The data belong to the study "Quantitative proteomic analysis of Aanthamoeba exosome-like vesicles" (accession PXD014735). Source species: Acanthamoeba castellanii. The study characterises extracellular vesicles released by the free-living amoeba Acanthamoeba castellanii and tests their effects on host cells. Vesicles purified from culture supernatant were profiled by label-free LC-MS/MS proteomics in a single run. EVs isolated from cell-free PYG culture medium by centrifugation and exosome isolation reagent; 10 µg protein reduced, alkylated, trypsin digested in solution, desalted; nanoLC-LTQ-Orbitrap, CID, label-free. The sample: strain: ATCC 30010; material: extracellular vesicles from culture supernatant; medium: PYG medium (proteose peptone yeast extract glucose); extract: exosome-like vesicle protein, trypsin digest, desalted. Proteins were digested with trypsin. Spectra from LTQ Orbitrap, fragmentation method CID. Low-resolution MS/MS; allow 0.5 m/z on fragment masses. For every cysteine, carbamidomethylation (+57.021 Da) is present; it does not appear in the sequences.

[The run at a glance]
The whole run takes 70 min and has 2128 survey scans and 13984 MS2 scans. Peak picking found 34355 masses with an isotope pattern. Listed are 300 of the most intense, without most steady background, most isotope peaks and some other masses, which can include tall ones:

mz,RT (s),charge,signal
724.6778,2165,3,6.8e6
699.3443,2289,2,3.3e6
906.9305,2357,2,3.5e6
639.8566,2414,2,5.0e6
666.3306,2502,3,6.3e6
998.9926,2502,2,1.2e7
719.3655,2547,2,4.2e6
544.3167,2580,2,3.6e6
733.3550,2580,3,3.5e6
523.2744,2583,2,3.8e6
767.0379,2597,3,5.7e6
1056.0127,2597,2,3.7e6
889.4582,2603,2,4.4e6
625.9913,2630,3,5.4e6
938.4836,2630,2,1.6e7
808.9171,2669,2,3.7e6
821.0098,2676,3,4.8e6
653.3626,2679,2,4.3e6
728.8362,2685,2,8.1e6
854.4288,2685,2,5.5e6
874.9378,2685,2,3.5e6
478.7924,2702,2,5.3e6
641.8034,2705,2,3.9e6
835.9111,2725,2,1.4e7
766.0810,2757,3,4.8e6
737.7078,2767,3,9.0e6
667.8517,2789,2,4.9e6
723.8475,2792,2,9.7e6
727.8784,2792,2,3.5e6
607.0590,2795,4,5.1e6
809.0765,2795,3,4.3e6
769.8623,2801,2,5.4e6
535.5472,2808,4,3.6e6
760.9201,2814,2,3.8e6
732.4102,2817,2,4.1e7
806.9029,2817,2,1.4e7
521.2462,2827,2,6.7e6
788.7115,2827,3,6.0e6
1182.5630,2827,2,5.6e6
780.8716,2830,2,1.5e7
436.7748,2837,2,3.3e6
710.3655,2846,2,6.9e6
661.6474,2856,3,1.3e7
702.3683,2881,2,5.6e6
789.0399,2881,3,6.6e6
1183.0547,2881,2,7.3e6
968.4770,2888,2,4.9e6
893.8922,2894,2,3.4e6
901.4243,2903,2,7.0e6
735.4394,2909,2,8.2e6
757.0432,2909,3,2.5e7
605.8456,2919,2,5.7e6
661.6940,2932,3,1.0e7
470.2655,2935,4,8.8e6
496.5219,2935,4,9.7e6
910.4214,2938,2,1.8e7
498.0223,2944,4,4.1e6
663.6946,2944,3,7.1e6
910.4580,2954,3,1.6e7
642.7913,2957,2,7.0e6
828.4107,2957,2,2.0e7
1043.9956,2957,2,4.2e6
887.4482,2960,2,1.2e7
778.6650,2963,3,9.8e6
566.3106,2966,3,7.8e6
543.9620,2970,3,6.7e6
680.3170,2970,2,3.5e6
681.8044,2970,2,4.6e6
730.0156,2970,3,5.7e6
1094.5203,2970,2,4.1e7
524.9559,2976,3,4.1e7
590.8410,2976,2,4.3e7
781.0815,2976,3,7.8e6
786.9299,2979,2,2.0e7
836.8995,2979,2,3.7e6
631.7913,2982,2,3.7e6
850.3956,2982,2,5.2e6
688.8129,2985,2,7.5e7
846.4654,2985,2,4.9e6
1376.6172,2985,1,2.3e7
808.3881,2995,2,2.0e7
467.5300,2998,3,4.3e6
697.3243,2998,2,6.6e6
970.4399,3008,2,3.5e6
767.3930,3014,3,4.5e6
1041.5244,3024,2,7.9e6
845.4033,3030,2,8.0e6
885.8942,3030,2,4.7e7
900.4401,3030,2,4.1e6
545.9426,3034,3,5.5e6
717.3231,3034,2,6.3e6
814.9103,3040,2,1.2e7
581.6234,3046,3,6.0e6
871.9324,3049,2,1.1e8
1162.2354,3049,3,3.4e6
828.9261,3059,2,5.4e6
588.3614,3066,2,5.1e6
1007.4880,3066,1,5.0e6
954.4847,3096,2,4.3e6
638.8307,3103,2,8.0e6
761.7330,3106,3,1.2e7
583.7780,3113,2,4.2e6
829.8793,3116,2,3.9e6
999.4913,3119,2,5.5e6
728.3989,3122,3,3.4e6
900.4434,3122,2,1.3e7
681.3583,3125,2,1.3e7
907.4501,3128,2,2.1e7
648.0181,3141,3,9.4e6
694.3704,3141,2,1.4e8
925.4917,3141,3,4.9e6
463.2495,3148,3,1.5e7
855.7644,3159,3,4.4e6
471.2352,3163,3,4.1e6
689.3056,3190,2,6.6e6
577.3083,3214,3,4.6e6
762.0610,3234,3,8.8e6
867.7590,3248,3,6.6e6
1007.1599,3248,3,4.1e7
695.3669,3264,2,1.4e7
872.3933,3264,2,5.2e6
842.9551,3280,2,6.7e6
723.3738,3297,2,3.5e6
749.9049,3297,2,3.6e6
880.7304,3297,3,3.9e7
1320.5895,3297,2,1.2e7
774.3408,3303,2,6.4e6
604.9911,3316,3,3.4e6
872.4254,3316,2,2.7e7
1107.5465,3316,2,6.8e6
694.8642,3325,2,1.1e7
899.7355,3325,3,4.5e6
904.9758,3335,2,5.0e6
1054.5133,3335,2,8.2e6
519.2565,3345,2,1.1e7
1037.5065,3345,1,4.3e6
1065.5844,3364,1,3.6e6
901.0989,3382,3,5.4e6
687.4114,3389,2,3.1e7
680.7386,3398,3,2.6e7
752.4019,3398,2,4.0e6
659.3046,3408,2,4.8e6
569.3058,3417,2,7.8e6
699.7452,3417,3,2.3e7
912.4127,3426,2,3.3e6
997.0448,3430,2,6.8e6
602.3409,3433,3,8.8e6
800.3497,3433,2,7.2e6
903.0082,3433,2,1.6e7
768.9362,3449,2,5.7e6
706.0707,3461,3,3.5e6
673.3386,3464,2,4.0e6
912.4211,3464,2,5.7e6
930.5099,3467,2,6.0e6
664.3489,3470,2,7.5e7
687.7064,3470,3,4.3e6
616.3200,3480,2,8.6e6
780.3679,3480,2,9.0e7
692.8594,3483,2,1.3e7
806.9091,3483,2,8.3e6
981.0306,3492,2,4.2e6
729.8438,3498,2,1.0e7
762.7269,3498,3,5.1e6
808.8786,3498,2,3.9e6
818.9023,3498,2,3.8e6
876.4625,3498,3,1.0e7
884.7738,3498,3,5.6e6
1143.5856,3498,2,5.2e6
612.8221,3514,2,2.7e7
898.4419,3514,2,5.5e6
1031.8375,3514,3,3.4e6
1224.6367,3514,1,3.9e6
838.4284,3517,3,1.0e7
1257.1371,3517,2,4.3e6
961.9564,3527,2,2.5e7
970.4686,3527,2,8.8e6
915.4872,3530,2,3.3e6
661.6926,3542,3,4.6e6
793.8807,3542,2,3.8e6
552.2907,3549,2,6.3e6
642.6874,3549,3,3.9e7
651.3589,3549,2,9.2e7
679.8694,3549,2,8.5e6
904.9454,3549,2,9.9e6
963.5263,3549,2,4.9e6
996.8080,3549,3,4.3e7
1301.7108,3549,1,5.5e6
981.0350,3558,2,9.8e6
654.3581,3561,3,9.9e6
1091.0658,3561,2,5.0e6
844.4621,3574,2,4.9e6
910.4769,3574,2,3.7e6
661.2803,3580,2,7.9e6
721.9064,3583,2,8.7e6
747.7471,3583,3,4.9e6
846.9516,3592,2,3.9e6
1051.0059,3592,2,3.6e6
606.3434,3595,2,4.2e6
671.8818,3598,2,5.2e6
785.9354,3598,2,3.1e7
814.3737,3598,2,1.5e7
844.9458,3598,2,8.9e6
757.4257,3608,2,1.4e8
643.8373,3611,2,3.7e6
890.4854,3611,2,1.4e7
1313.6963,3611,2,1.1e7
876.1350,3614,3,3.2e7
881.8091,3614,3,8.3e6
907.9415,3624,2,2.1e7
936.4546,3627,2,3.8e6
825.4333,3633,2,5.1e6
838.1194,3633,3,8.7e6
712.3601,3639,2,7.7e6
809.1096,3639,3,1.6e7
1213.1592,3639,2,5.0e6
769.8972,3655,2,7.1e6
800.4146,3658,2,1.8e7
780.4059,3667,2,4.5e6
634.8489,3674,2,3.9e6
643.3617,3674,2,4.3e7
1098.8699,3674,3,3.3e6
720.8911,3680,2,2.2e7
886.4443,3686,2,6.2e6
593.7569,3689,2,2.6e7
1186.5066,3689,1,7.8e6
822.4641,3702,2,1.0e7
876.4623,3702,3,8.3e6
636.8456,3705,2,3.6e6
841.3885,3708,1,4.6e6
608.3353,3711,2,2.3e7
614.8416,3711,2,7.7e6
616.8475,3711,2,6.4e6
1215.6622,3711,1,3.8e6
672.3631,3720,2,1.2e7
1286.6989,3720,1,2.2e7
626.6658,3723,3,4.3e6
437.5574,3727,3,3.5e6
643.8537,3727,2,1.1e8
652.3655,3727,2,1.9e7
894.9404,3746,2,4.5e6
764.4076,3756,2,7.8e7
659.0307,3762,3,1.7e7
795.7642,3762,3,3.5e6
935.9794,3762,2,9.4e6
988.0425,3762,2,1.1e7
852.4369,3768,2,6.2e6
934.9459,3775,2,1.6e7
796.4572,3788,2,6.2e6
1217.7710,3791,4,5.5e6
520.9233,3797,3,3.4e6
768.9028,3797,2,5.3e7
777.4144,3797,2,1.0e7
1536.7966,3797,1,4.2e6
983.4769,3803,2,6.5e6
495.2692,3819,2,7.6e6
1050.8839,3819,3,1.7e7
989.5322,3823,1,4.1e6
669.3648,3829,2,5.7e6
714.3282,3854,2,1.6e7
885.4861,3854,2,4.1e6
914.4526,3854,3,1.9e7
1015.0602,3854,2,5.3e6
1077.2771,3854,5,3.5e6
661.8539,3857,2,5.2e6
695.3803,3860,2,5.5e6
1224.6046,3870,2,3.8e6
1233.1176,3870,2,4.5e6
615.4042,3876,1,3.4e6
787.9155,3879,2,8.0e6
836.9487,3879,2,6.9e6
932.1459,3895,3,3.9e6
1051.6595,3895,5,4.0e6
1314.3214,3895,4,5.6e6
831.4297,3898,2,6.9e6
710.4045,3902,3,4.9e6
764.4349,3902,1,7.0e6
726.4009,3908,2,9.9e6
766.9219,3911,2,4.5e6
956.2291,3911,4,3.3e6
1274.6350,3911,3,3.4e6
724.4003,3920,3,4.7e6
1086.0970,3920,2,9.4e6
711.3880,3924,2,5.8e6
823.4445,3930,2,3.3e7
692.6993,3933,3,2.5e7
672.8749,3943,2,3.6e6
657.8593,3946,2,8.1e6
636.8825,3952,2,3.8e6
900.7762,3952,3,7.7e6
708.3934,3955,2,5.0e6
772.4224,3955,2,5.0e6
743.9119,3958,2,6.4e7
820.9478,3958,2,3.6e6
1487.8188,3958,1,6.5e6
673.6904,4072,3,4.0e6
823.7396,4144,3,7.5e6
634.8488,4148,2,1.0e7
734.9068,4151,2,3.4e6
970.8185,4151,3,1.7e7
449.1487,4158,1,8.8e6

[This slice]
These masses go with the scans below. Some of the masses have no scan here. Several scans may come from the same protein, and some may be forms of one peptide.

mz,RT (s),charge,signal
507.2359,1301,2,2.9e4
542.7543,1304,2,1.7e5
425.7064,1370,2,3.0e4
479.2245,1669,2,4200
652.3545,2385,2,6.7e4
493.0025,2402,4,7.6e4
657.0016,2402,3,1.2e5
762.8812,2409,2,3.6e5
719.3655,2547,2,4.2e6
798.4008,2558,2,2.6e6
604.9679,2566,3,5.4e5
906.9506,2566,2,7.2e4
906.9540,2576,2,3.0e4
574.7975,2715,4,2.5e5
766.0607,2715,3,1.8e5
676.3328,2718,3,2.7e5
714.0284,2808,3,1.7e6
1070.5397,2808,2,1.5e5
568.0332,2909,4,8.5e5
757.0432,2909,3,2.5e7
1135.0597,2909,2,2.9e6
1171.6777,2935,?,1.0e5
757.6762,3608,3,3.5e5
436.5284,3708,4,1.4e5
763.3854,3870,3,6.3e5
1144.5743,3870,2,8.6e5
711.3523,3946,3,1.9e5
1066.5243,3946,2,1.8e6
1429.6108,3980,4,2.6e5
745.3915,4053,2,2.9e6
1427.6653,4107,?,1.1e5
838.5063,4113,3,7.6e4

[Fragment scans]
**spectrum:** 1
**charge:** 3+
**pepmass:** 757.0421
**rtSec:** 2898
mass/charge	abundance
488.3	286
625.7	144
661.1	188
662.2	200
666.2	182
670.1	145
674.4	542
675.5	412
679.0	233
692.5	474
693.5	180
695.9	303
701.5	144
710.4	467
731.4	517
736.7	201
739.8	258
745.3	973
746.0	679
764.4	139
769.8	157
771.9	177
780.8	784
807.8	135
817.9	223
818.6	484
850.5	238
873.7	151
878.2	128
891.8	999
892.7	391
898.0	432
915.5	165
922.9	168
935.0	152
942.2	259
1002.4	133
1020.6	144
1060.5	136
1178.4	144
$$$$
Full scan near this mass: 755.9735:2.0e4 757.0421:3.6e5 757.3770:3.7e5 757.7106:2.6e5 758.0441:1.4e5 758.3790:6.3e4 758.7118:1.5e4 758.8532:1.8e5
Fragment annotation: y4 488.3; y6 +GF 692.5; y8 +SA 850.5; y10 +VA 1020.6; b12^2 625.7; b17^2 817.9; b18^2 +F 891.8; b19^2 +T 942.2; y15-H2O^2 736.7; b13-H2O^2 666.2; y15^2 or b15-H2O^2 745.3; b16-H2O^2 or b7 780.8; y6 13C 693.5
Peptide call: ELVDEHGADALVVASAGFTPDR [good]
From: Leucine-binding protein domain-containing protein (ACA1_279470, L8H749)

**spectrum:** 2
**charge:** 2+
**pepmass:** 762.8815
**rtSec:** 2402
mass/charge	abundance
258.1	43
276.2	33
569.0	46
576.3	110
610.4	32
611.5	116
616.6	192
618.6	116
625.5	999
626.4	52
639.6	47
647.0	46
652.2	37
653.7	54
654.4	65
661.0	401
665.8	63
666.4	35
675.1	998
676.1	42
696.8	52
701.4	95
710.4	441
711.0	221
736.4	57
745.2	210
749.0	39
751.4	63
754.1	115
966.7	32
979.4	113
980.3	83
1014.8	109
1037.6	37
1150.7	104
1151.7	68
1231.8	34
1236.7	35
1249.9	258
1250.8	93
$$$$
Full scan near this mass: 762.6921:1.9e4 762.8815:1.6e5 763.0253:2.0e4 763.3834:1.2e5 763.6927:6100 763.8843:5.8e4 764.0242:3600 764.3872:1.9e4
Fragment annotation: y3 +VAS 276.2; b9 966.7; b10 +A 1037.6; b11 +L 1150.7; b12 +V 1249.9; b12^2 625.5; b13^2 +V 675.1; b14^2 +A 710.4; y3-H2O 258.1; b12-H2O 1231.8; b12-H2O^2 616.6; b14-H2O^2 701.4; prec-H2O^2 754.1; b11 13C 1151.7; b12 13C 1250.8
Peptide call: ELVDEHGADALVVAS [firm]
From: Leucine-binding protein domain-containing protein (ACA1_279470, L8H749)

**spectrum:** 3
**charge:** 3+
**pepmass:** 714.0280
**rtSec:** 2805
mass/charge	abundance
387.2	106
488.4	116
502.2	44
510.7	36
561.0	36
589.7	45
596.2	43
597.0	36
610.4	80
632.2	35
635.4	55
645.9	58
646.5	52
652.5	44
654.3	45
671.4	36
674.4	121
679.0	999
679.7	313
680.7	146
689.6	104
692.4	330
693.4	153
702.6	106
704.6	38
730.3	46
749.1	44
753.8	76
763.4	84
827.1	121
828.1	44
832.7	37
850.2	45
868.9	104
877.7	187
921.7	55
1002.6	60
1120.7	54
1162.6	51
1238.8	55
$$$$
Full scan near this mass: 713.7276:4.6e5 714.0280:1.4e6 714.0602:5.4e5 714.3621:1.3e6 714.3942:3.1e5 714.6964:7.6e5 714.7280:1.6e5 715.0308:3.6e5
Against scan 1, the neutral mass is about 129.04 Da lighter. Recurring here: that scan's y4 and y6. Shifted by that mass, divided by the ion's charge: that scan's b17^2 to 753.8 (b16^2 here), b18^2 to 827.1 (b17^2 here), b19^2 to 877.7 (b18^2 here).
Fragment annotation: y3 +PDR 387.2; y4 +T 488.4; y5 +F 635.4; y6 +G 692.4; y7 +A 763.4; y9 +AS 921.7; y13^2 652.5; b11 1120.7; b12^2 +V 610.4; b13^2 +A 645.9; b14^2 +S 689.6; b16^2 +AG 753.8; b17^2 +F 827.1; b18^2 +T 877.7; y6-H2O 674.4; y10-H2O 1002.6; b18-H2O^2 or b18-NH3^2 868.9; y6 13C 693.4
Peptide call: LVDEHGADALVVASAGFTPDR [good]
From: Leucine-binding protein domain-containing protein (ACA1_279470, L8H749)

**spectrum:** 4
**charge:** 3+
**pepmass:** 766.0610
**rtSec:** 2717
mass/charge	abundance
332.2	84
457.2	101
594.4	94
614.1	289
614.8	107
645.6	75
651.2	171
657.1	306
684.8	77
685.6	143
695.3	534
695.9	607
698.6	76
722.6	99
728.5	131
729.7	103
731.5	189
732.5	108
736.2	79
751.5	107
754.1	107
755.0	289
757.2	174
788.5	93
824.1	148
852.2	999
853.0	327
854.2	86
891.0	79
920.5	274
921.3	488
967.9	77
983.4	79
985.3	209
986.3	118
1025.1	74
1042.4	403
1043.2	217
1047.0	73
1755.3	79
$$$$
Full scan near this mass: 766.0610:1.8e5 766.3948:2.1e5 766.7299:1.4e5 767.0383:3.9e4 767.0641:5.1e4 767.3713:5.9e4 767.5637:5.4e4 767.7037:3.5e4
Fragment annotation: y13^2 695.3; y17^2 852.2; y18^2 +H 920.5; y18^3 614.1; y19^2 +E 985.3; y19^3 657.1; y20^2 +D 1042.4; y21^3 +V 728.5; b4 457.2; b5 +H 594.4; b6 +G 651.2; b13^2 645.6; b20^2 983.4
Peptide call: LVDEHGADALVVASAGFTPDRR [good]
From: Leucine-binding protein domain-containing protein (ACA1_279470, L8H749)

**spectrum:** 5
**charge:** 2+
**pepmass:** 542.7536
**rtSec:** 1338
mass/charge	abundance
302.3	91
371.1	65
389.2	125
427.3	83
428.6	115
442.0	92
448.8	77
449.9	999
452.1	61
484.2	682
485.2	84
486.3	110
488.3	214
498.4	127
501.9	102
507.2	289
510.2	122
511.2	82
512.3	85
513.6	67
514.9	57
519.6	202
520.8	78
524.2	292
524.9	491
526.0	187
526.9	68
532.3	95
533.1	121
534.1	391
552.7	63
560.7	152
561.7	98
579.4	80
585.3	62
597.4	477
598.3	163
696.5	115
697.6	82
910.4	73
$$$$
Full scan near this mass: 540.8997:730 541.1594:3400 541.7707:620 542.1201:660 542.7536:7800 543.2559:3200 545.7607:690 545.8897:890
Fragment annotation: y3 +HDR 427.3; y4 +G 484.2; y5 +L 597.4; y6 +V 696.5; y8^2 +SD 449.9; y9^2 +D 507.2; b4 389.2; b5 +V 488.3; b9 910.4; y5-H2O 579.4; b4-H2O 371.1; prec-H2O^2 534.1; y4 13C 485.2; y5 13C 598.3
Peptide call: ADSDVLGHDR [firm]
From: Leucine-binding protein domain-containing protein (ACA1_279470, L8H749)

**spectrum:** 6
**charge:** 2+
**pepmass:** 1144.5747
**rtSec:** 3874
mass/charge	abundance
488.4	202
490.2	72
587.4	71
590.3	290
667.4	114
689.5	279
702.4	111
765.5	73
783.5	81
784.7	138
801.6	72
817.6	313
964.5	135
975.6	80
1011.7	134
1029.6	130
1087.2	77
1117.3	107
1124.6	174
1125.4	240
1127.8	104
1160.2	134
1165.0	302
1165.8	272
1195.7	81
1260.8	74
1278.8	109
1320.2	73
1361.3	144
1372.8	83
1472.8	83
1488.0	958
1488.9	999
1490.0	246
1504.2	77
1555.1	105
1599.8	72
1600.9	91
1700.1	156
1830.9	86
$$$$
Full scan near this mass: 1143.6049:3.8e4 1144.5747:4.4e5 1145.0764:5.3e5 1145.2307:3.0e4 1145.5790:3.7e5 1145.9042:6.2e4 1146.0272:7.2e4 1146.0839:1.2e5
Fragment annotation: y5 590.3; y6 +V 689.5; y7 +Q 817.6; y8 +F 964.5; y13 1488.0; b5 587.4; b6 +D 702.4; b7 +V 801.6; b9 +PL 1011.7; b10 +L 1124.6; b14 1599.8; y11-NH3 1260.8; y12-H2O 1372.8; b7-H2O 783.5; y13 13C 1488.9
Peptide call: TLDQEDVPLLSLFQVEGDNR [firm]
From: Leucine-binding protein domain-containing protein (ACA1_279470, L8H749)

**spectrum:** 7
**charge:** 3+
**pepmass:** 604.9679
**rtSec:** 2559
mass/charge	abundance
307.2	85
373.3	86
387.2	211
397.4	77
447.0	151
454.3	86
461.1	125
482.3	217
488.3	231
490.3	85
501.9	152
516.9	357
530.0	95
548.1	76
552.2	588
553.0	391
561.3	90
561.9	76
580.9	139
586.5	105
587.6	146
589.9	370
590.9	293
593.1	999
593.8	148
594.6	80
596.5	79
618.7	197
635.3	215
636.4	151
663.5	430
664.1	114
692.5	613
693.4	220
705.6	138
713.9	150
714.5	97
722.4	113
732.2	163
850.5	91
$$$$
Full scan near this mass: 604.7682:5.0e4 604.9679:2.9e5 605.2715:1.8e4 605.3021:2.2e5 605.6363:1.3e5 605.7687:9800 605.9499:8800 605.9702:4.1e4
Against scan 3, this peptide measures about 327.18 Da lighter. The peaks in common include scan 3's y3, y4, y5 and y6. Moved by the same mass, divided by the ion's charge: that scan's b12^2 to 447.0 (b9^2 here), b13^2 to 482.3 (b10^2 here), b16^2 to 589.9 (b13^2 here), b17^2 to 663.5 (b14^2 here), b18^2 to 713.9 (b15^2 here).
Fragment annotation: y3 +PDR 387.2; y4 +T 488.3; y5 +F 635.3; y6 +G 692.5; y8 +SA 850.5; b8^2 397.4; b9^2 +V 447.0; b10^2 +A 482.3; b12^2 +SA 561.3; b13^2 +G 589.9; b14^2 +F 663.5; b15^2 +T 713.9; b11-H2O^2 516.9; b13-H2O^2 580.9; y6 13C 693.4
Peptide call: EHGADALVVASAGFTPDR [good]
From: Leucine-binding protein domain-containing protein (ACA1_279470, L8H749)

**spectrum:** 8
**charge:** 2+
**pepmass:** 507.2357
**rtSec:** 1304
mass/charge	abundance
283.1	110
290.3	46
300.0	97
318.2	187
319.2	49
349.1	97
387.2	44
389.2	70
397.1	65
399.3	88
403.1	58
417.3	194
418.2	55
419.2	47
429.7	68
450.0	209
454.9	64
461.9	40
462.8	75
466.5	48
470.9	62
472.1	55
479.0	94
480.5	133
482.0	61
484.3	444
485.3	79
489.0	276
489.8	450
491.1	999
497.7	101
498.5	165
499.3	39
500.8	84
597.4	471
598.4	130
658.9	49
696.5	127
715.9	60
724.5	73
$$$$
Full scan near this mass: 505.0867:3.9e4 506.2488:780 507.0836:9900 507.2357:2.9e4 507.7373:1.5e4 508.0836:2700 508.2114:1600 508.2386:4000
Compared with scan 5, this peptide measures about 71.04 Da lighter. Shared peaks include scan 5's y4, y5, y6 and y8^2. Shifted by that mass: that scan's b4 to 318.2 (b3 here), b5 to 417.3 (b4 here).
Fragment annotation: y4 484.3; y5 +L 597.4; y6 +V 696.5; y6^2 349.1; y8^2 +SD 450.0; b3 +DSD 318.2; b4 +V 417.3; b7 +LGH 724.5; b4-H2O 399.3; a4 389.2; prec-H2O^2 498.5; b4 13C 418.2; y4 13C 485.3; y5 13C 598.4
Peptide call: DSDVLGHDR [firm]
From: Leucine-binding protein domain-containing protein (ACA1_279470, L8H749)

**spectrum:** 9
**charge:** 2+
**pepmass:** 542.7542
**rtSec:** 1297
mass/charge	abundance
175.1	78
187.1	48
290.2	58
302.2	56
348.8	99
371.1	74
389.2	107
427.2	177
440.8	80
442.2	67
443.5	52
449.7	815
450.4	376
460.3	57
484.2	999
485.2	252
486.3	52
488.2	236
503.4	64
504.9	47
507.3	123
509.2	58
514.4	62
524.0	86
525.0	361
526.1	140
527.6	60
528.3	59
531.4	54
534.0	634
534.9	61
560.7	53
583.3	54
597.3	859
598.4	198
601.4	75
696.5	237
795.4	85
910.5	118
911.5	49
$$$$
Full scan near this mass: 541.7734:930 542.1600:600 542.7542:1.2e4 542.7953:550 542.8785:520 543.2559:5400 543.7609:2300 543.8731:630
The same precursor as scan 5. Recurring here: that scan's b5, b9, y3, y4, y5, y6, y8^2 and y9^2.
Fragment annotation: y1 +R 175.1; y2 +D 290.2; y3 +H 427.2; y4 +G 484.2; y5 +L 597.3; y6 +V 696.5; y6^2 348.8; y8^2 +SD 449.7; y9^2 +D 507.3; b2 +AD 187.1; b4 +SD 389.2; b5 +V 488.2; b6 +L 601.4; b8 +GH 795.4; b9 +D 910.5; y8-H2O^2 440.8; b4-H2O 371.1; b6-H2O 583.3; a5 460.3; prec-H2O^2 534.0; y4 13C 485.2; y5 13C 598.4; b9 13C 911.5
Peptide call: ADSDVLGHDR [firm]
From: Leucine-binding protein domain-containing protein (ACA1_279470, L8H749)

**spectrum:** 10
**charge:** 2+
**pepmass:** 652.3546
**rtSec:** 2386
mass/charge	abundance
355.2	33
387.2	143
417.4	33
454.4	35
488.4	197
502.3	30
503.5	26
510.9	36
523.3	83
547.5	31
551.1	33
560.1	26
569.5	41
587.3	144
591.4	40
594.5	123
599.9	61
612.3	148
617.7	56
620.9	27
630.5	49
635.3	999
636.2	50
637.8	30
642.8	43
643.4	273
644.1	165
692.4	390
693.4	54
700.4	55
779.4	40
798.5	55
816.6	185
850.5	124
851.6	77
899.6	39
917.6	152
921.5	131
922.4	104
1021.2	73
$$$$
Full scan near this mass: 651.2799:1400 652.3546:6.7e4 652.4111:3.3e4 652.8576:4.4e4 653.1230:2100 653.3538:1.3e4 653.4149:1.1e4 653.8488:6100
Compared with scan 7, the neutral mass is about 509.19 Da lighter. The peaks in common include scan 7's y3, y4, y5, y6 and y8.
Fragment annotation: y3 +PDR 387.2; y4 +T 488.4; y5 +F 635.3; y6 +G 692.4; y8 +SA 850.5; y9 +A 921.5; y10^2 +V 510.9; b5 454.4; b7 +SA 612.3; b9 +GF 816.6; b10 +T 917.6; b6-H2O 523.3; b7-H2O 594.5; b9-H2O 798.5; b10-H2O 899.6; a4 355.2; prec-H2O^2 643.4; y5 13C 636.2; y6 13C 693.4; y8 13C 851.6
Peptide call: ALVVASAGFTPDR [firm]
From: Leucine-binding protein domain-containing protein (ACA1_279470, L8H749)

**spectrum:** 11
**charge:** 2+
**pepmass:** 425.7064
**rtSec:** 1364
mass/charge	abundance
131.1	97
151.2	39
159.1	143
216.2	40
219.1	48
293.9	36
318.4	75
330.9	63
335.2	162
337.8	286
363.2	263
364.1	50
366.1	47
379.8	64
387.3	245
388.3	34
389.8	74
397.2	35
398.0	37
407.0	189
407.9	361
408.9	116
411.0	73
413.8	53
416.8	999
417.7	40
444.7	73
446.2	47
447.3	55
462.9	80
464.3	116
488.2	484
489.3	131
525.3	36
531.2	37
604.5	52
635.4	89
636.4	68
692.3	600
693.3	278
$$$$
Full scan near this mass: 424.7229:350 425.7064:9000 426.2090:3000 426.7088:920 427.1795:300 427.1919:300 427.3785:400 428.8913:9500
Compared with scan 10, the neutral mass is about 453.30 Da lighter. Recurring here: that scan's y3, y4, y5 and y6. Moved by the same mass: scan 10's b7 to 159.1 (b2 here), b9 to 363.2 (b4 here), b10 to 464.3 (b5 here).
Fragment annotation: y3 +PDR 387.3; y4 +T 488.2; y5 +F 635.4; y6 +G 692.3; b2 +SA 159.1; b3 +G 216.2; b4 +F 363.2; b5 +T 464.3; y6-H2O^2 337.8; b5-H2O 446.2; a2 131.1; a4 335.2; prec-H2O^2 416.8; b4 13C 364.1; y3 13C 388.3; y4 13C 489.3; y6 13C 693.3
Peptide call: SAGFTPDR [firm]
From: Leucine-binding protein domain-containing protein (ACA1_279470, L8H749)

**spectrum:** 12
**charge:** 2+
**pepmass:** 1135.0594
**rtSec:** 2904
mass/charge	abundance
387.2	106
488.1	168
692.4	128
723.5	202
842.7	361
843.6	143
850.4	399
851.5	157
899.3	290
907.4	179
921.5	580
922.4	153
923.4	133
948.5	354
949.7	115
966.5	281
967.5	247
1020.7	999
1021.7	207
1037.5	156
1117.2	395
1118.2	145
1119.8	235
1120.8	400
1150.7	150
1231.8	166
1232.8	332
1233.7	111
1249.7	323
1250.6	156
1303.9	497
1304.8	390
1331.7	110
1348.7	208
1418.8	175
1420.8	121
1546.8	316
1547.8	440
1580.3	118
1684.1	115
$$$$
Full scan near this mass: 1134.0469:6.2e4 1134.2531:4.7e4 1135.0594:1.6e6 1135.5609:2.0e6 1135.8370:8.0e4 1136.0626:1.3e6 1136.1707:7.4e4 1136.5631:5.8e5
Same neutral mass as scan 1, at another charge and at about the same time. Shared peaks include that scan's y4, y6, y8 and y10.
Fragment annotation: y3 +PDR 387.2; y4 +T 488.1; y6 +GF 692.4; y8 +SA 850.4; y9 +A 921.5; y10 +V 1020.7; y11 +V 1119.8; y12 +L 1232.8; y13 +A 1303.9; y14 +D 1418.8; y16 +GA 1546.8; y17 +H 1684.1; y17^2 842.7; y18^2 +E 907.4; b6 723.5; b9 +GAD 966.5; b10 +A 1037.5; b11 +L 1150.7; b12 +V 1249.7; b13 +V 1348.7; b9-H2O 948.5; b12-H2O 1231.8; y9 13C 922.4; y10 13C 1021.7; y12 13C 1233.7; b12 13C 1250.6; y13 13C 1304.8
Peptide call: ELVDEHGADALVVASAGFTPDR [firm]
From: Leucine-binding protein domain-containing protein (ACA1_279470, L8H749)

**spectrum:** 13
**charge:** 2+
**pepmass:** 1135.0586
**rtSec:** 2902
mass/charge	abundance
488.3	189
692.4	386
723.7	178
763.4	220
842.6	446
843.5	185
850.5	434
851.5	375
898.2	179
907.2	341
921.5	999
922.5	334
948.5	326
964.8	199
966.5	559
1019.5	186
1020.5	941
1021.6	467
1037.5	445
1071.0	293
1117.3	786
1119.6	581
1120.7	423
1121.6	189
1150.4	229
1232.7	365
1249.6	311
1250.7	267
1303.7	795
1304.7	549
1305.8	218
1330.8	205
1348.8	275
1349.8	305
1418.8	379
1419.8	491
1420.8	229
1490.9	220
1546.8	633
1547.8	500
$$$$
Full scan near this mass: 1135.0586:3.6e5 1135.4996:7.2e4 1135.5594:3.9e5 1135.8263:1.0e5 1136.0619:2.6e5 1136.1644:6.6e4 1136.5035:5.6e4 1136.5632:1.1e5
Same precursor as scan 12 and at about the same time. Recurring here: scan 12's y10, y11, y12, y13, y14, y16, y17^2 and y18^2.
Fragment annotation: y4 488.3; y6 +GF 692.4; y7 +A 763.4; y8 +S 850.5; y9 +A 921.5; y10 +V 1020.5; y11 +V 1119.6; y12 +L 1232.7; y13 +A 1303.7; y14 +D 1418.8; y16 +GA 1546.8; y17^2 +H 842.6; y18^2 +E 907.2; y19^2 +D 964.8; y21^2 +LV 1071.0; b9 966.5; b10 +A 1037.5; b11 +L 1150.4; b12 +V 1249.6; b13 +V 1348.8; b14 +A 1419.8; y18-H2O^2 898.2; b9-H2O 948.5; b10-H2O 1019.5; b13-H2O 1330.8; y9 13C 922.5; y10 13C 1021.6; y11 13C 1120.7; b12 13C 1250.7; y13 13C 1304.7; b14 13C 1420.8; y16 13C 1547.8
Peptide call: ELVDEHGADALVVASAGFTPDR [firm]
From: Leucine-binding protein domain-containing protein (ACA1_279470, L8H749)

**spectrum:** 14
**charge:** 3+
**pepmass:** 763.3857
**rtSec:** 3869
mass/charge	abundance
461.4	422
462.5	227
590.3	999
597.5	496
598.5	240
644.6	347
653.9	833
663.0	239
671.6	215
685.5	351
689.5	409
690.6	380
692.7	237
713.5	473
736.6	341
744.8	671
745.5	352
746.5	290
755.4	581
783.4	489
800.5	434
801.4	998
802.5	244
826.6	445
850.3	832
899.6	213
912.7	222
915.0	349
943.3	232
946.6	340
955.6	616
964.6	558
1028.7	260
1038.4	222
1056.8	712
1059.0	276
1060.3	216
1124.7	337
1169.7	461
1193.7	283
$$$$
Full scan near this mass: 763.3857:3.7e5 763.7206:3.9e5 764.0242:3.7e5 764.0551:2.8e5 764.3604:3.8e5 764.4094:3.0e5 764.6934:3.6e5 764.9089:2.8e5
Same neutral mass as scan 6, at another charge and at about the same time. The peaks in common include that scan's b7, b10, y5, y6 and y8.
Fragment annotation: y4 461.4; y5 +E 590.3; y6 +V 689.5; y8 +FQ 964.6; y13^2 744.8; b7 801.4; b10 +PLL 1124.7; b12^2 +SL 663.0; b13^2 +F 736.6; b14^2 +Q 800.5; b15^2 +V 850.3; b16^2 +E 915.0; b17^2 +G 943.3; y6-H2O 671.6; y18-H2O^2 1028.7; b11-H2O 1193.7; b11-H2O^2 597.5; b7 13C 802.5
Peptide call: TLDQEDVPLLSLFQVEGDNR [good]
From: Leucine-binding protein domain-containing protein (ACA1_279470, L8H749)

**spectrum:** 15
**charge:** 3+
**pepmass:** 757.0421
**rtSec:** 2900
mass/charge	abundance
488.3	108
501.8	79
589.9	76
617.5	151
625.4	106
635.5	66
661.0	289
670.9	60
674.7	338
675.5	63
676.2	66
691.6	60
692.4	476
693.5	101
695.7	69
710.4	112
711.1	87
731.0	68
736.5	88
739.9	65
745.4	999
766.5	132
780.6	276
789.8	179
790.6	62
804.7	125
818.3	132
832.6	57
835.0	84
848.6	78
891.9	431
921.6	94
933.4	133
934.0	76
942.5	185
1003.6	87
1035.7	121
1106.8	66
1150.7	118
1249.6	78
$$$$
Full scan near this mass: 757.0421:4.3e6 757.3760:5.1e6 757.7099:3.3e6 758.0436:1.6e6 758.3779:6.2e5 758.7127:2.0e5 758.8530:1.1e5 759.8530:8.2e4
Same precursor as scan 1 and at about the same time. The peaks in common include that scan's b12^2, b17^2, b18^2, y4 and y6.
Fragment annotation: y4 488.3; y5 +F 635.5; y6 +G 692.4; y9 +ASA 921.6; b7 780.6; b11 1150.7; b12 +V 1249.6; b12^2 625.4; b13^2 +V 674.7; b16^2 +ASA 789.8; b17^2 +G 818.3; b18^2 +F 891.9; y8-H2O 832.6; y10-NH3 1003.6; y15-H2O^2 736.5; b19-H2O^2 933.4; y14^2 or b14^2 710.4; y6 13C 693.5
Peptide call: ELVDEHGADALVVASAGFTPDR [good]
From: Leucine-binding protein domain-containing protein (ACA1_279470, L8H749)

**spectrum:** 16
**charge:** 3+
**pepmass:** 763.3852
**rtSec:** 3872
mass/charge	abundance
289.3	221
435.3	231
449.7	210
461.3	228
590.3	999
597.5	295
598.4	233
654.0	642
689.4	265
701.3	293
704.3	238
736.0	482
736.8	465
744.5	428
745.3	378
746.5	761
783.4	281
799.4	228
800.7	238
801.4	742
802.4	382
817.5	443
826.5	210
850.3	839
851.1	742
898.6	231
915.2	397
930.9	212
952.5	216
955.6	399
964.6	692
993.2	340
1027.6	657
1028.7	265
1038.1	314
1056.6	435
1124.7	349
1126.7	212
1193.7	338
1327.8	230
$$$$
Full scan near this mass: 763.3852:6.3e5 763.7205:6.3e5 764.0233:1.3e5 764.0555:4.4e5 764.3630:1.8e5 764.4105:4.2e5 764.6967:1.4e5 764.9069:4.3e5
The same neutral mass as scan 6, in a different charge state and at about the same time. The peaks in common include that scan's b7, b10, y5, y6, y7 and y8.
Fragment annotation: y2 +NR 289.3; y4 +GD 461.3; y5 +E 590.3; y6 +V 689.4; y7 +Q 817.5; y8 +F 964.6; y13^2 744.5; b7 801.4; b8 +P 898.6; b8^2 449.7; b10 +LL 1124.7; b14^2 800.7; b15^2 +V 850.3; y7-H2O 799.4; b7-H2O 783.4; b11-H2O 1193.7; b11-H2O^2 597.5; b12-H2O^2 654.0; b7 13C 802.4
Peptide call: TLDQEDVPLLSLFQVEGDNR [firm]
From: Leucine-binding protein domain-containing protein (ACA1_279470, L8H749)

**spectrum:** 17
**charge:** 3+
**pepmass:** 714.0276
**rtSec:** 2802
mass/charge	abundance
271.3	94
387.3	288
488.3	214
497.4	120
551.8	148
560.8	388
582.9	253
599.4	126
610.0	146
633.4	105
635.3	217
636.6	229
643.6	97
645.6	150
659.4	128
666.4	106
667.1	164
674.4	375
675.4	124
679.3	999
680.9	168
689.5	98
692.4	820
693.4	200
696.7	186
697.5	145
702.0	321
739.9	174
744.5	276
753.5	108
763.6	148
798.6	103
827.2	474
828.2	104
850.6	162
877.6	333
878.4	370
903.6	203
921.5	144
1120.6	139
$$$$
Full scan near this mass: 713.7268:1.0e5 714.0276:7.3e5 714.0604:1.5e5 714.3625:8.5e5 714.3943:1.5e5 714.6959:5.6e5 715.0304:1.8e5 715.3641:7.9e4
Same precursor as scan 3 and at about the same time. The peaks in common include scan 3's b17^2, b18^2, y3, y4, y5, y6, y7 and y9.
Fragment annotation: y3 +PDR 387.3; y4 +T 488.3; y5 +F 635.3; y6 +G 692.4; y7 +A 763.6; y8 +S 850.6; y9 +A 921.5; b11 1120.6; b14^2 +VAS 689.5; b16^2 +AG 753.5; b17^2 +F 827.2; b18^2 +T 877.6; y6-H2O 674.4; y9-H2O 903.6; b6-H2O 633.4; b16-H2O^2 744.5; y11^2 or b11^2 560.8; y19^3 or y13-H2O^2 643.6; y6-H2O 13C 675.4; y6 13C 693.4
Peptide call: LVDEHGADALVVASAGFTPDR [good]
From: Leucine-binding protein domain-containing protein (ACA1_279470, L8H749)

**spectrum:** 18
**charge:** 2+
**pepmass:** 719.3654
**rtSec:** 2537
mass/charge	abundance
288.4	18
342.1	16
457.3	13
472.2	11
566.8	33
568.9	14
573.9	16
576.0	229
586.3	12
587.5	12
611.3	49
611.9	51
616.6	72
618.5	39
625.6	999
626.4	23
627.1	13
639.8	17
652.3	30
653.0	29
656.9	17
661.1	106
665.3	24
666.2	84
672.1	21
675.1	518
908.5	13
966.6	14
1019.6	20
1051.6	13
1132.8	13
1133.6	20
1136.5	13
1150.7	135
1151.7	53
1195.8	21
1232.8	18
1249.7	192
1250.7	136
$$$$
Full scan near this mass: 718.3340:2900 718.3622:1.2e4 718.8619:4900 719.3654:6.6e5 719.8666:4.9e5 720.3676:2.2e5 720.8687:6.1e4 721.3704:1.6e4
Against scan 2, the neutral mass is about 87.03 Da lighter. Recurring here: that scan's b9, b11, b12, b12^2 and b13^2.
Fragment annotation: y3 +VVA 288.4; y6 +DAL 587.5; y12 1195.8; b9 966.6; b11 +AL 1150.7; b11^2 576.0; b12 +V 1249.7; b12^2 625.6; b13^2 +V 675.1; b11-NH3 1133.6; b13-H2O^2 666.2; b11 13C 1151.7; b12 13C 1250.7
Peptide call: ELVDEHGADALVVA [firm]
From: Leucine-binding protein domain-containing protein (ACA1_279470, L8H749)

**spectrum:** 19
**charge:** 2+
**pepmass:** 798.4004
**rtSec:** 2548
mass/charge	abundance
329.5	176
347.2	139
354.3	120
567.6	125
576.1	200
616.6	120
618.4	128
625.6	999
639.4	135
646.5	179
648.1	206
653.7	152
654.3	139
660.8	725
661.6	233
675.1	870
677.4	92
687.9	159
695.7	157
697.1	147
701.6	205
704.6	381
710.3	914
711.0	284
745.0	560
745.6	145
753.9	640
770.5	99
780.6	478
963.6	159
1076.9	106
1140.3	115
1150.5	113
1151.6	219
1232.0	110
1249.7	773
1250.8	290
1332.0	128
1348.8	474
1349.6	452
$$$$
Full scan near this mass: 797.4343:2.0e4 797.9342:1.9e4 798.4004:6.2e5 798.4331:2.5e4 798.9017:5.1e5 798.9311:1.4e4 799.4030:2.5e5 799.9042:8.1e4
Against scan 2, this peptide measures about 71.04 Da heavier. Recurring here: that scan's b11, b12, b12^2 and b13^2. Shifted by that mass: scan 2's y3 to 347.2 (y4 here).
Fragment annotation: y4 347.2; y8 745.6; y14^2 677.4; b7 780.6; b11 1150.5; b11^2 576.1; b12 +V 1249.7; b12^2 625.6; b13 +V 1348.8; b13^2 675.1; b15^2 +AS 753.9; b12 13C 1250.8
Peptide call: ELVDEHGADALVVASA [firm]
From: Leucine-binding protein domain-containing protein (ACA1_279470, L8H749)

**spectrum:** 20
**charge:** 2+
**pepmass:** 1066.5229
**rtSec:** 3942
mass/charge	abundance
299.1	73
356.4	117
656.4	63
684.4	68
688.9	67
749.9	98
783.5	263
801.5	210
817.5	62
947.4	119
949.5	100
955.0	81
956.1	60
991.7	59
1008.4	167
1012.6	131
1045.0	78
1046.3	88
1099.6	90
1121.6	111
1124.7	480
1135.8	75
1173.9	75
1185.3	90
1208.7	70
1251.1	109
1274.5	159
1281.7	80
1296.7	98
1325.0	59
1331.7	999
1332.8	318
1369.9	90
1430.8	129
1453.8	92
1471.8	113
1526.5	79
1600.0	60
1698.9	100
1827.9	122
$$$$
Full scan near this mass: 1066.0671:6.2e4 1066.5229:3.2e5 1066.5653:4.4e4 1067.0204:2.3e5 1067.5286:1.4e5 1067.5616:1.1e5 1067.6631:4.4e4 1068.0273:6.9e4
Relative to scan 6, the neutral mass is about 156.10 Da lighter. Shared peaks include that scan's b7, b10 and b14. Shifted by that mass: scan 6's y13 to 1331.7 (y12 here).
Fragment annotation: y9 1008.4; y10 +L 1121.6; y12 +PL 1331.7; y13 +V 1430.8; b7 801.5; b10 +PLL 1124.7; b13 +SLF 1471.8; b14 +Q 1600.0; b15 +V 1698.9; b16 +E 1827.9; b6-H2O 684.4; b7-H2O 783.5; b13-H2O 1453.8; a12 1296.7; y12 13C 1332.8
Peptide call: TLDQEDVPLLSLFQVEGDN [firm]
From: Leucine-binding protein domain-containing protein (ACA1_279470, L8H749)

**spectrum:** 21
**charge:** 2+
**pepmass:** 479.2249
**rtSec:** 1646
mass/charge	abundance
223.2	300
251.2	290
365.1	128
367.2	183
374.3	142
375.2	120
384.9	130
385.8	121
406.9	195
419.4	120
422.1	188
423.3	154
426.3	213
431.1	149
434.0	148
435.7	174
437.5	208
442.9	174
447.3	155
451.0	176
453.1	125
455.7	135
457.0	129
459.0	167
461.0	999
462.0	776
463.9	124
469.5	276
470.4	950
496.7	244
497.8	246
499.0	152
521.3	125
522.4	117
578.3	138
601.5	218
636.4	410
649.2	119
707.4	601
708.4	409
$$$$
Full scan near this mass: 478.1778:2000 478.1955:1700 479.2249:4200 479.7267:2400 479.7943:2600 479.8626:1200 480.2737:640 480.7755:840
Fragment annotation: y3 +AQR 374.3; y4 +F 521.3; y5 +D 636.4; y6 +A 707.4; b2 +YS 251.2; a2 223.2; prec-H2O^2 470.4
Peptide call: YSADFAQR [fair]
From: Leucine-binding protein domain-containing protein (ACA1_279470, L8H749), if the peptide is right

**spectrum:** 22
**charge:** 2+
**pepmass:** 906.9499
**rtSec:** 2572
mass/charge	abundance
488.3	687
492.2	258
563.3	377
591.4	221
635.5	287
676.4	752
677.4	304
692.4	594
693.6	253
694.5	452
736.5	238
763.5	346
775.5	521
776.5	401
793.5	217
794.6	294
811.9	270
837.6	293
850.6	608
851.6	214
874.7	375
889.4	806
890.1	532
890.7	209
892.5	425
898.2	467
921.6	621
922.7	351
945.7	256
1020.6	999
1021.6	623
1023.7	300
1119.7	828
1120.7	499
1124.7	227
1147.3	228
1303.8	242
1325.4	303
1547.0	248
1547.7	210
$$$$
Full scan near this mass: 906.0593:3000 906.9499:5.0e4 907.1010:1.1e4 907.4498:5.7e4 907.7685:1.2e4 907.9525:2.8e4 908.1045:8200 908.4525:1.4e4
The same neutral mass as scan 7, at another charge and at about the same time. The peaks in common include scan 7's y4, y5, y6 and y8.
Fragment annotation: y4 488.3; y5 +F 635.5; y6 +G 692.4; y7 +A 763.5; y8 +S 850.6; y9 +A 921.6; y10 +V 1020.6; y11 +V 1119.7; y13 +AL 1303.8; y16 +GAD 1547.0; b7 694.5; b8 +V 793.5; b9 +V 892.5; y15-H2O^2 736.5; b5-H2O 492.2; b6-H2O 563.3; b7-H2O 676.4; b8-H2O 775.5; b10-H2O 945.7; prec-H2O^2 898.2; b7-H2O 13C 677.4; y8 13C 851.6; y9 13C 922.7; y10 13C 1021.6; y11 13C 1120.7
Peptide call: EHGADALVVASAGFTPDR [firm]
From: Leucine-binding protein domain-containing protein (ACA1_279470, L8H749)

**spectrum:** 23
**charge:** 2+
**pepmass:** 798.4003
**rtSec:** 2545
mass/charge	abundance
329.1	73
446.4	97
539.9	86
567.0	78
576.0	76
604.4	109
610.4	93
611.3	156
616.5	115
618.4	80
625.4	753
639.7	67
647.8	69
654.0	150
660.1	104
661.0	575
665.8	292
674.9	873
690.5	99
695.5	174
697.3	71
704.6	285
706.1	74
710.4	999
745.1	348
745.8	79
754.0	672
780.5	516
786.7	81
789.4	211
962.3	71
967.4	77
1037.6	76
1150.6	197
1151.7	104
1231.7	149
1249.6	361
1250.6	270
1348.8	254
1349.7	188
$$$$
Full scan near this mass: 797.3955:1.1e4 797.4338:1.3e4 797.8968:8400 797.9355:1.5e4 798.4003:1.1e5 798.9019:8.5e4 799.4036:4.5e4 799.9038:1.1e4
Same precursor as scan 19 and at about the same time. The peaks in common include that scan's b7, b11, b11^2, b12, b12^2, b13, b13^2 and b15^2.
Fragment annotation: y5 446.4; b7 780.5; b10 +ADA 1037.6; b11 +L 1150.6; b11^2 576.0; b12 +V 1249.6; b12^2 625.4; b13 +V 1348.8; b13^2 674.9; b14^2 +A 710.4; b15^2 +S 754.0; y4-H2O 329.1; b11-H2O^2 567.0; b12-H2O 1231.7; a6 695.5; y8 or b15-H2O^2 745.1; prec-H2O^2 789.4; b11 13C 1151.7; b12 13C 1250.6; b13 13C 1349.7
Peptide call: ELVDEHGADALVVASA [firm]
From: Leucine-binding protein domain-containing protein (ACA1_279470, L8H749)

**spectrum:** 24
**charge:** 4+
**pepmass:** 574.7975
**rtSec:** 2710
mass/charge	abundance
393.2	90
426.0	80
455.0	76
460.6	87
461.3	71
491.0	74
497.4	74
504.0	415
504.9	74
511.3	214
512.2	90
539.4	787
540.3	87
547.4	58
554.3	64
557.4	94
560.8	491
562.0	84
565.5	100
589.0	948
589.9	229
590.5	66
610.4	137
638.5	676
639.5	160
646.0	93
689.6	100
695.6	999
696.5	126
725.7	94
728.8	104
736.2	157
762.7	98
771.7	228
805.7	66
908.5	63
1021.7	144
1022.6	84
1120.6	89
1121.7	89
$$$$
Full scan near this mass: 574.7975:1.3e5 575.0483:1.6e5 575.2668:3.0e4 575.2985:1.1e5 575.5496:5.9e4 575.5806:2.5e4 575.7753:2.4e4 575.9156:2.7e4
Relative to scan 3, this peptide measures about 156.10 Da heavier. Shared peaks include that scan's b11, b12^2, b13^2 and b14^2.
Fragment annotation: y8^2 460.6; y9^2 +S 504.0; y10^2 +A 539.4; y11^2 +V 589.0; y11^3 393.2; y12^2 +V 638.5; y12^3 426.0; b9 908.5; b9^2 455.0; b10 +L 1021.7; b10^2 511.3; b11 +V 1120.6; b11^2 560.8; b12^2 +V 610.4; b13^2 +A 646.0; b14^2 +S 689.6; b10 13C 1022.6
Peptide call: LVDEHGADALVVASAGFTPDRR [good]
From: Leucine-binding protein domain-containing protein (ACA1_279470, L8H749)

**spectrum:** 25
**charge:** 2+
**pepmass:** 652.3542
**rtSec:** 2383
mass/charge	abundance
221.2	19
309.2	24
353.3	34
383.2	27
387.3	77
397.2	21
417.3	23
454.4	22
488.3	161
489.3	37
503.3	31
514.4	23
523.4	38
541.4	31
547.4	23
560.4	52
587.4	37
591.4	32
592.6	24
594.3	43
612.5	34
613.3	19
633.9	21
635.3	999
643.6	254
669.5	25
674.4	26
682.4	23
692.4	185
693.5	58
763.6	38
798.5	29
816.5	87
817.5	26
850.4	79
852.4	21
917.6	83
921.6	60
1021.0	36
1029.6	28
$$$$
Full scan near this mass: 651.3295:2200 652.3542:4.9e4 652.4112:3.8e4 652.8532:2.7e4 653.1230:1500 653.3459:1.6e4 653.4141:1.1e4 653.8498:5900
The same precursor as scan 10 and at about the same time. The peaks in common include scan 10's b9, b10, y3, y4, y5, y6, y8 and y9.
Fragment annotation: y3 +PDR 387.3; y4 +T 488.3; y5 +F 635.3; y6 +G 692.4; y8 +SA 850.4; y9 +A 921.6; y11^2 +VV 560.4; b4 383.2; b5 +A 454.4; b6 +S 541.4; b7 +A 612.5; b8 +G 669.5; b9 +F 816.5; b10 +T 917.6; y6-H2O 674.4; b6-H2O 523.4; b9-H2O 798.5; prec-H2O^2 643.6; y4 13C 489.3; y6 13C 693.5; b9 13C 817.5
Peptide call: ALVVASAGFTPDR [firm]
From: Leucine-binding protein domain-containing protein (ACA1_279470, L8H749)

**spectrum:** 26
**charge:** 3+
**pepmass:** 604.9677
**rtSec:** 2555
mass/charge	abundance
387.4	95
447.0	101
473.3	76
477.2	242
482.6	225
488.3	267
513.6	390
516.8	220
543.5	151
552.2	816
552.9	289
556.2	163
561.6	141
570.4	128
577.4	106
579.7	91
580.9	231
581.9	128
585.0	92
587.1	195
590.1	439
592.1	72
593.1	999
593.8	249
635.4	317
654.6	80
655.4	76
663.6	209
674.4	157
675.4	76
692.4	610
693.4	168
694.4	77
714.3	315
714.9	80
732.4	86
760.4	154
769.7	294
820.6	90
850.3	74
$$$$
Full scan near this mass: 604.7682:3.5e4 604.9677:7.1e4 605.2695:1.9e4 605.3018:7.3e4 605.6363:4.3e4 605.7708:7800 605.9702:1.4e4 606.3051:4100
Same precursor as scan 7 and at about the same time. Recurring here: that scan's b13^2, b14^2, b15^2, y3, y4, y5, y6 and y8.
Fragment annotation: y3 +PDR 387.4; y4 +T 488.3; y5 +F 635.4; y6 +G 692.4; y8 +SA 850.3; b9^2 447.0; b10^2 +A 482.6; b12^2 +SA 561.6; b13^2 +G 590.1; b14^2 +F 663.6; b15^2 +T 714.3; y6-H2O 674.4; b10-H2O^2 473.3; b14-H2O^2 654.6; y6 13C 693.4
Peptide call: EHGADALVVASAGFTPDR [good]
From: Leucine-binding protein domain-containing protein (ACA1_279470, L8H749)

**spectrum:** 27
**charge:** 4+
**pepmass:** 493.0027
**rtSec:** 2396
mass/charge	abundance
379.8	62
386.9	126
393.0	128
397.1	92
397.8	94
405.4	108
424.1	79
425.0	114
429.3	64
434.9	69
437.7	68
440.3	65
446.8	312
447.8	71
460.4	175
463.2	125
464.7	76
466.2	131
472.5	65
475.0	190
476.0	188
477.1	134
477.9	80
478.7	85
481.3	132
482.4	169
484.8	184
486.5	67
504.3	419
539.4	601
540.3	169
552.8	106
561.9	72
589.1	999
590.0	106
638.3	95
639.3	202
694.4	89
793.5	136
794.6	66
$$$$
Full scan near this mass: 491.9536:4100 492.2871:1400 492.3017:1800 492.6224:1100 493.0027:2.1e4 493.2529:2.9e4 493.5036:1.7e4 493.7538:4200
Compared with scan 24, this peptide measures about 327.18 Da lighter. The peaks in common include scan 24's y8^2, y10^2, y11^2, y11^3 and y12^2. Moved by the same mass, divided by the ion's charge: scan 24's b10 to 694.4 (b7 here), b11 to 793.5 (b8 here), b12^2 to 446.8 (b9^2 here), b13^2 to 482.4 (b10^2 here).
Fragment annotation: y8^2 460.4; y10^2 +AS 539.4; y11^2 +V 589.1; y11^3 393.0; y12^2 +V 638.3; b7 694.4; b8 +V 793.5; b9^2 +V 446.8; b10^2 +A 482.4; y3-NH3 429.3; b9-H2O^2 437.7; b8 13C 794.6
Peptide call: EHGADALVVASAGFTPDRR [good]
From: Leucine-binding protein domain-containing protein (ACA1_279470, L8H749)

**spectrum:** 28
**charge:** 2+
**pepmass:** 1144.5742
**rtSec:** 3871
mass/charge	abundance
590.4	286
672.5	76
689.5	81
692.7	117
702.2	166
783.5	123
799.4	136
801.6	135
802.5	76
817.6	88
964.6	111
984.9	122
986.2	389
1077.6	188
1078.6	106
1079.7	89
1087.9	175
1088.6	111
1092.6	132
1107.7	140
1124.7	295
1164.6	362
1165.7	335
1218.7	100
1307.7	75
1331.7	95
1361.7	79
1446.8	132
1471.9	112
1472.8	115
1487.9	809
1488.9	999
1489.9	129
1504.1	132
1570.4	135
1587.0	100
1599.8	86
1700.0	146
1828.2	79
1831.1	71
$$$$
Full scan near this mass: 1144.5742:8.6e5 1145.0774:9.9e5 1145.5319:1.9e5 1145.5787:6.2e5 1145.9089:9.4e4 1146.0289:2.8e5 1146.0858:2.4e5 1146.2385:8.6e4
The same neutral mass as scan 16, in a different charge state and at about the same time. Shared peaks include that scan's b7, b10, y5, y6, y7 and y8.
Fragment annotation: y5 590.4; y6 +V 689.5; y7 +Q 817.6; y8 +F 964.6; y9 +L 1077.6; y10 +S 1164.6; y13 +PLL 1487.9; y14 +V 1587.0; y16 +ED 1831.1; b7 801.6; b10 +PLL 1124.7; b13 +SLF 1471.9; b14 +Q 1599.8; b16 +VE 1828.2; y6-NH3 672.5; y7-H2O 799.4; b7-H2O 783.5; b10-NH3 1107.7; b12-NH3 1307.7; b7 13C 802.5; y9 13C 1078.6; y10 13C 1165.7; b13 13C 1472.8
Peptide call: TLDQEDVPLLSLFQVEGDNR [firm]
From: Leucine-binding protein domain-containing protein (ACA1_279470, L8H749)

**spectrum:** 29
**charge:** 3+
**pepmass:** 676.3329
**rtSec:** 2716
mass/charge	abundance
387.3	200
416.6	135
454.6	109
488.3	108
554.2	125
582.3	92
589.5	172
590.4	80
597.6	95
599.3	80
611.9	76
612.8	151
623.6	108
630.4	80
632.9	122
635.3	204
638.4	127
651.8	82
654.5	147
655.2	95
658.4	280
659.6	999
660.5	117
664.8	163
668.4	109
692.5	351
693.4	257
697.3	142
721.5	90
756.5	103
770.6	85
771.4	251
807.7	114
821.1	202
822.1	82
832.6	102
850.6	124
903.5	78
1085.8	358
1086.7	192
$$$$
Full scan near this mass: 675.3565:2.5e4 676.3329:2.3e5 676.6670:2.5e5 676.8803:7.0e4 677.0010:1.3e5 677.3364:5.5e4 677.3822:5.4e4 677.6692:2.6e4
Relative to scan 17, the neutral mass is about 113.08 Da lighter. The peaks in common include that scan's y3, y4, y5, y6 and y8. Shifted by that mass, divided by the ion's charge: that scan's b14^2 to 632.9 (b13^2 here), b16^2 to 697.3 (b15^2 here), b17^2 to 770.6 (b16^2 here), b18^2 to 821.1 (b17^2 here).
Fragment annotation: y3 +PDR 387.3; y4 +T 488.3; y5 +F 635.3; y6 +G 692.5; y8 +SA 850.6; b11^2 554.2; b12^2 +A 589.5; b13^2 +S 632.9; b14^2 +A 668.4; b15^2 +G 697.3; b16^2 +F 770.6; b17^2 +T 821.1; y9-H2O 903.5; b14-H2O^2 659.6
Peptide call: VDEHGADALVVASAGFTPDR [good]
From: Leucine-binding protein domain-containing protein (ACA1_279470, L8H749)

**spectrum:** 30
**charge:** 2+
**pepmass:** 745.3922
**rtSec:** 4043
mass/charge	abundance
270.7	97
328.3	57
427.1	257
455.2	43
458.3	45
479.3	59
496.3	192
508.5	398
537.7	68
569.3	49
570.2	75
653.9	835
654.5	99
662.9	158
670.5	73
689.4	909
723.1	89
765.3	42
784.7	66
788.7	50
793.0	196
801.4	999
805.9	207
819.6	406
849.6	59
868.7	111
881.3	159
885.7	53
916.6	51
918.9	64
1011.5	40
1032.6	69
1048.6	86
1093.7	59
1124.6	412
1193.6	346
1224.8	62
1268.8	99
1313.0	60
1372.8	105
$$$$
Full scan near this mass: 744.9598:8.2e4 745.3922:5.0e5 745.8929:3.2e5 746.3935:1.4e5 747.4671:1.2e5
Relative to scan 20, the neutral mass is about 642.26 Da lighter. Shared peaks include scan 20's b7 and b10. Moved by the same mass: scan 20's y10 to 479.3 (y4 here), y12 to 689.4 (y6 here), y13 to 788.7 (y7 here).
Fragment annotation: y4 479.3; y6 +PL 689.4; y7 +V 788.7; y9 +ED 1032.6; b4 458.3; b7 +EDV 801.4; b9 +PL 1011.5; b10 +L 1124.6; y8-H2O 885.7; b5-H2O 569.3; b5-NH3 570.2; b8-NH3 881.3; b11-H2O 1193.6
Peptide call: TLDQEDVPLLSLF [good]
From: Leucine-binding protein domain-containing protein (ACA1_279470, L8H749)

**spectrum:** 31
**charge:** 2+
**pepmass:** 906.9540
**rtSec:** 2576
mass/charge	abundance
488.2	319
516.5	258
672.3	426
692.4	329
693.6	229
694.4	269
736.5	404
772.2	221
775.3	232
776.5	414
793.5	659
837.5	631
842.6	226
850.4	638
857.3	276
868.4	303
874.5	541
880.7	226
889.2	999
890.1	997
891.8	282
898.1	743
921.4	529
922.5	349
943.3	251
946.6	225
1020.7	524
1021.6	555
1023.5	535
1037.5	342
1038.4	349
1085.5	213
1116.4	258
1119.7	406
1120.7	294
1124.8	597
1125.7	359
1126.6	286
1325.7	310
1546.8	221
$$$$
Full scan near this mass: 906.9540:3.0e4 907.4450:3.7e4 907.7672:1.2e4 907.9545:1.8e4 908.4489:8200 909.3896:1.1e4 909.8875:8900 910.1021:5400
The same precursor as scan 22 and at about the same time. Shared peaks include scan 22's b8, y4, y6, y8, y9, y10, y11 and y16.
Fragment annotation: y4 488.2; y6 +GF 692.4; y8 +SA 850.4; y9 +A 921.4; y10 +V 1020.7; y11 +V 1119.7; y16 1546.8; y17^2 +H 842.6; b7 694.4; b8 +V 793.5; b14 1325.7; b8-H2O 775.3; b9-H2O 874.5; prec-H2O^2 898.1; y9 13C 922.5; y11 13C 1120.7
Peptide call: EHGADALVVASAGFTPDR [good]
From: Leucine-binding protein domain-containing protein (ACA1_279470, L8H749)

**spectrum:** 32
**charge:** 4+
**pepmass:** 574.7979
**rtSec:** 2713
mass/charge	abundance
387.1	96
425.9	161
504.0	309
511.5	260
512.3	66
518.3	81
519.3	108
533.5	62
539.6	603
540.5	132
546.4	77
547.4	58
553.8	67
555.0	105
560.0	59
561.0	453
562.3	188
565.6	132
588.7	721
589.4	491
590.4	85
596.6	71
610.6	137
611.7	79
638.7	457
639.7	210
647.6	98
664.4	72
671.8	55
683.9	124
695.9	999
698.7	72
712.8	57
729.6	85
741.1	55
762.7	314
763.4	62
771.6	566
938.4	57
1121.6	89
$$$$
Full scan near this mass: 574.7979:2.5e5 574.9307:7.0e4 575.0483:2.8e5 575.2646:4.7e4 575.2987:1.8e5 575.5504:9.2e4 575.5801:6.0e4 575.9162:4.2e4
The same precursor as scan 24 and at about the same time. The peaks in common include scan 24's b10^2, b11^2, b12^2, y9^2, y10^2, y11^2, y12^2 and y12^3.
Fragment annotation: y9^2 504.0; y10^2 +A 539.6; y11^2 +V 588.7; y12^2 +V 638.7; y12^3 425.9; b10^2 511.5; b11^2 +V 561.0; b12^2 +V 610.6
Peptide call: LVDEHGADALVVASAGFTPDRR [tentative]
From: Leucine-binding protein domain-containing protein (ACA1_279470, L8H749), if the peptide is right

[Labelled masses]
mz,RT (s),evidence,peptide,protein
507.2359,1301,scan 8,DSDVLGHDR,Leucine-binding protein domain-containing protein (L8H749)
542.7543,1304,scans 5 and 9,ADSDVLGHDR,Leucine-binding protein domain-containing protein (L8H749)
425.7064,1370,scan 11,SAGFTPDR,Leucine-binding protein domain-containing protein (L8H749)
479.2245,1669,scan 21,YSADFAQR (uncertain),"Leucine-binding protein domain-containing protein (L8H749), if the peptide is right"
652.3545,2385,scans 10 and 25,ALVVASAGFTPDR,Leucine-binding protein domain-containing protein (L8H749)
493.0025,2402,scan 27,EHGADALVVASAGFTPDRR,Leucine-binding protein domain-containing protein (L8H749)
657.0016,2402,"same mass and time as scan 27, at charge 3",EHGADALVVASAGFTPDRR,Leucine-binding protein domain-containing protein (L8H749)
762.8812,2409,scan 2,ELVDEHGADALVVAS,Leucine-binding protein domain-containing protein (L8H749)
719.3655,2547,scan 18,ELVDEHGADALVVA,Leucine-binding protein domain-containing protein (L8H749)
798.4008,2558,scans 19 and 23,ELVDEHGADALVVASA,Leucine-binding protein domain-containing protein (L8H749)
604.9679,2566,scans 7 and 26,EHGADALVVASAGFTPDR,Leucine-binding protein domain-containing protein (L8H749)
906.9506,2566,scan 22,EHGADALVVASAGFTPDR,Leucine-binding protein domain-containing protein (L8H749)
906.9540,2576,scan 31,EHGADALVVASAGFTPDR,Leucine-binding protein domain-containing protein (L8H749)
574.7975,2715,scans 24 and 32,LVDEHGADALVVASAGFTPDRR,Leucine-binding protein domain-containing protein (L8H749)
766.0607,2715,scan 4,LVDEHGADALVVASAGFTPDRR,Leucine-binding protein domain-containing protein (L8H749)
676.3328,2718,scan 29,VDEHGADALVVASAGFTPDR,Leucine-binding protein domain-containing protein (L8H749)
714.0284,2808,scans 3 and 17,LVDEHGADALVVASAGFTPDR,Leucine-binding protein domain-containing protein (L8H749)
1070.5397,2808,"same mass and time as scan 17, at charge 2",LVDEHGADALVVASAGFTPDR,Leucine-binding protein domain-containing protein (L8H749)
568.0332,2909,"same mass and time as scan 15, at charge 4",ELVDEHGADALVVASAGFTPDR,Leucine-binding protein domain-containing protein (L8H749)
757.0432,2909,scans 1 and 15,ELVDEHGADALVVASAGFTPDR,Leucine-binding protein domain-containing protein (L8H749)
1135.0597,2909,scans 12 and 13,ELVDEHGADALVVASAGFTPDR,Leucine-binding protein domain-containing protein (L8H749)
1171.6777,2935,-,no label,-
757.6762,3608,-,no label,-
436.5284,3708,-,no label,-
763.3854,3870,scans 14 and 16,TLDQEDVPLLSLFQVEGDNR,Leucine-binding protein domain-containing protein (L8H749)
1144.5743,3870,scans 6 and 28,TLDQEDVPLLSLFQVEGDNR,Leucine-binding protein domain-containing protein (L8H749)
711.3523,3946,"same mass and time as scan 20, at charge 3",TLDQEDVPLLSLFQVEGDN,Leucine-binding protein domain-containing protein (L8H749)
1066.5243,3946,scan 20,TLDQEDVPLLSLFQVEGDN,Leucine-binding protein domain-containing protein (L8H749)
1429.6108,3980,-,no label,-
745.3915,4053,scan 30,TLDQEDVPLLSLF,Leucine-binding protein domain-containing protein (L8H749)
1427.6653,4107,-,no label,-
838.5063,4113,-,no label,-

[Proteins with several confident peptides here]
- Scans 1, 2, 3, 4, 5, 6, 7, 8, 9, 10, 11, 12, 13, 14, 15, 16, 17, 18, 19, 20, 22, 23, 24, 25, 26, 27, 28, 29, 30 and 31: 16 peptides of Leucine-binding protein domain-containing protein (ACA1_279470, L8H749). These scans cover residues 434-456, 460-479 and 493-502 of its 586 residues. Scans 21 and 32 may belong here too.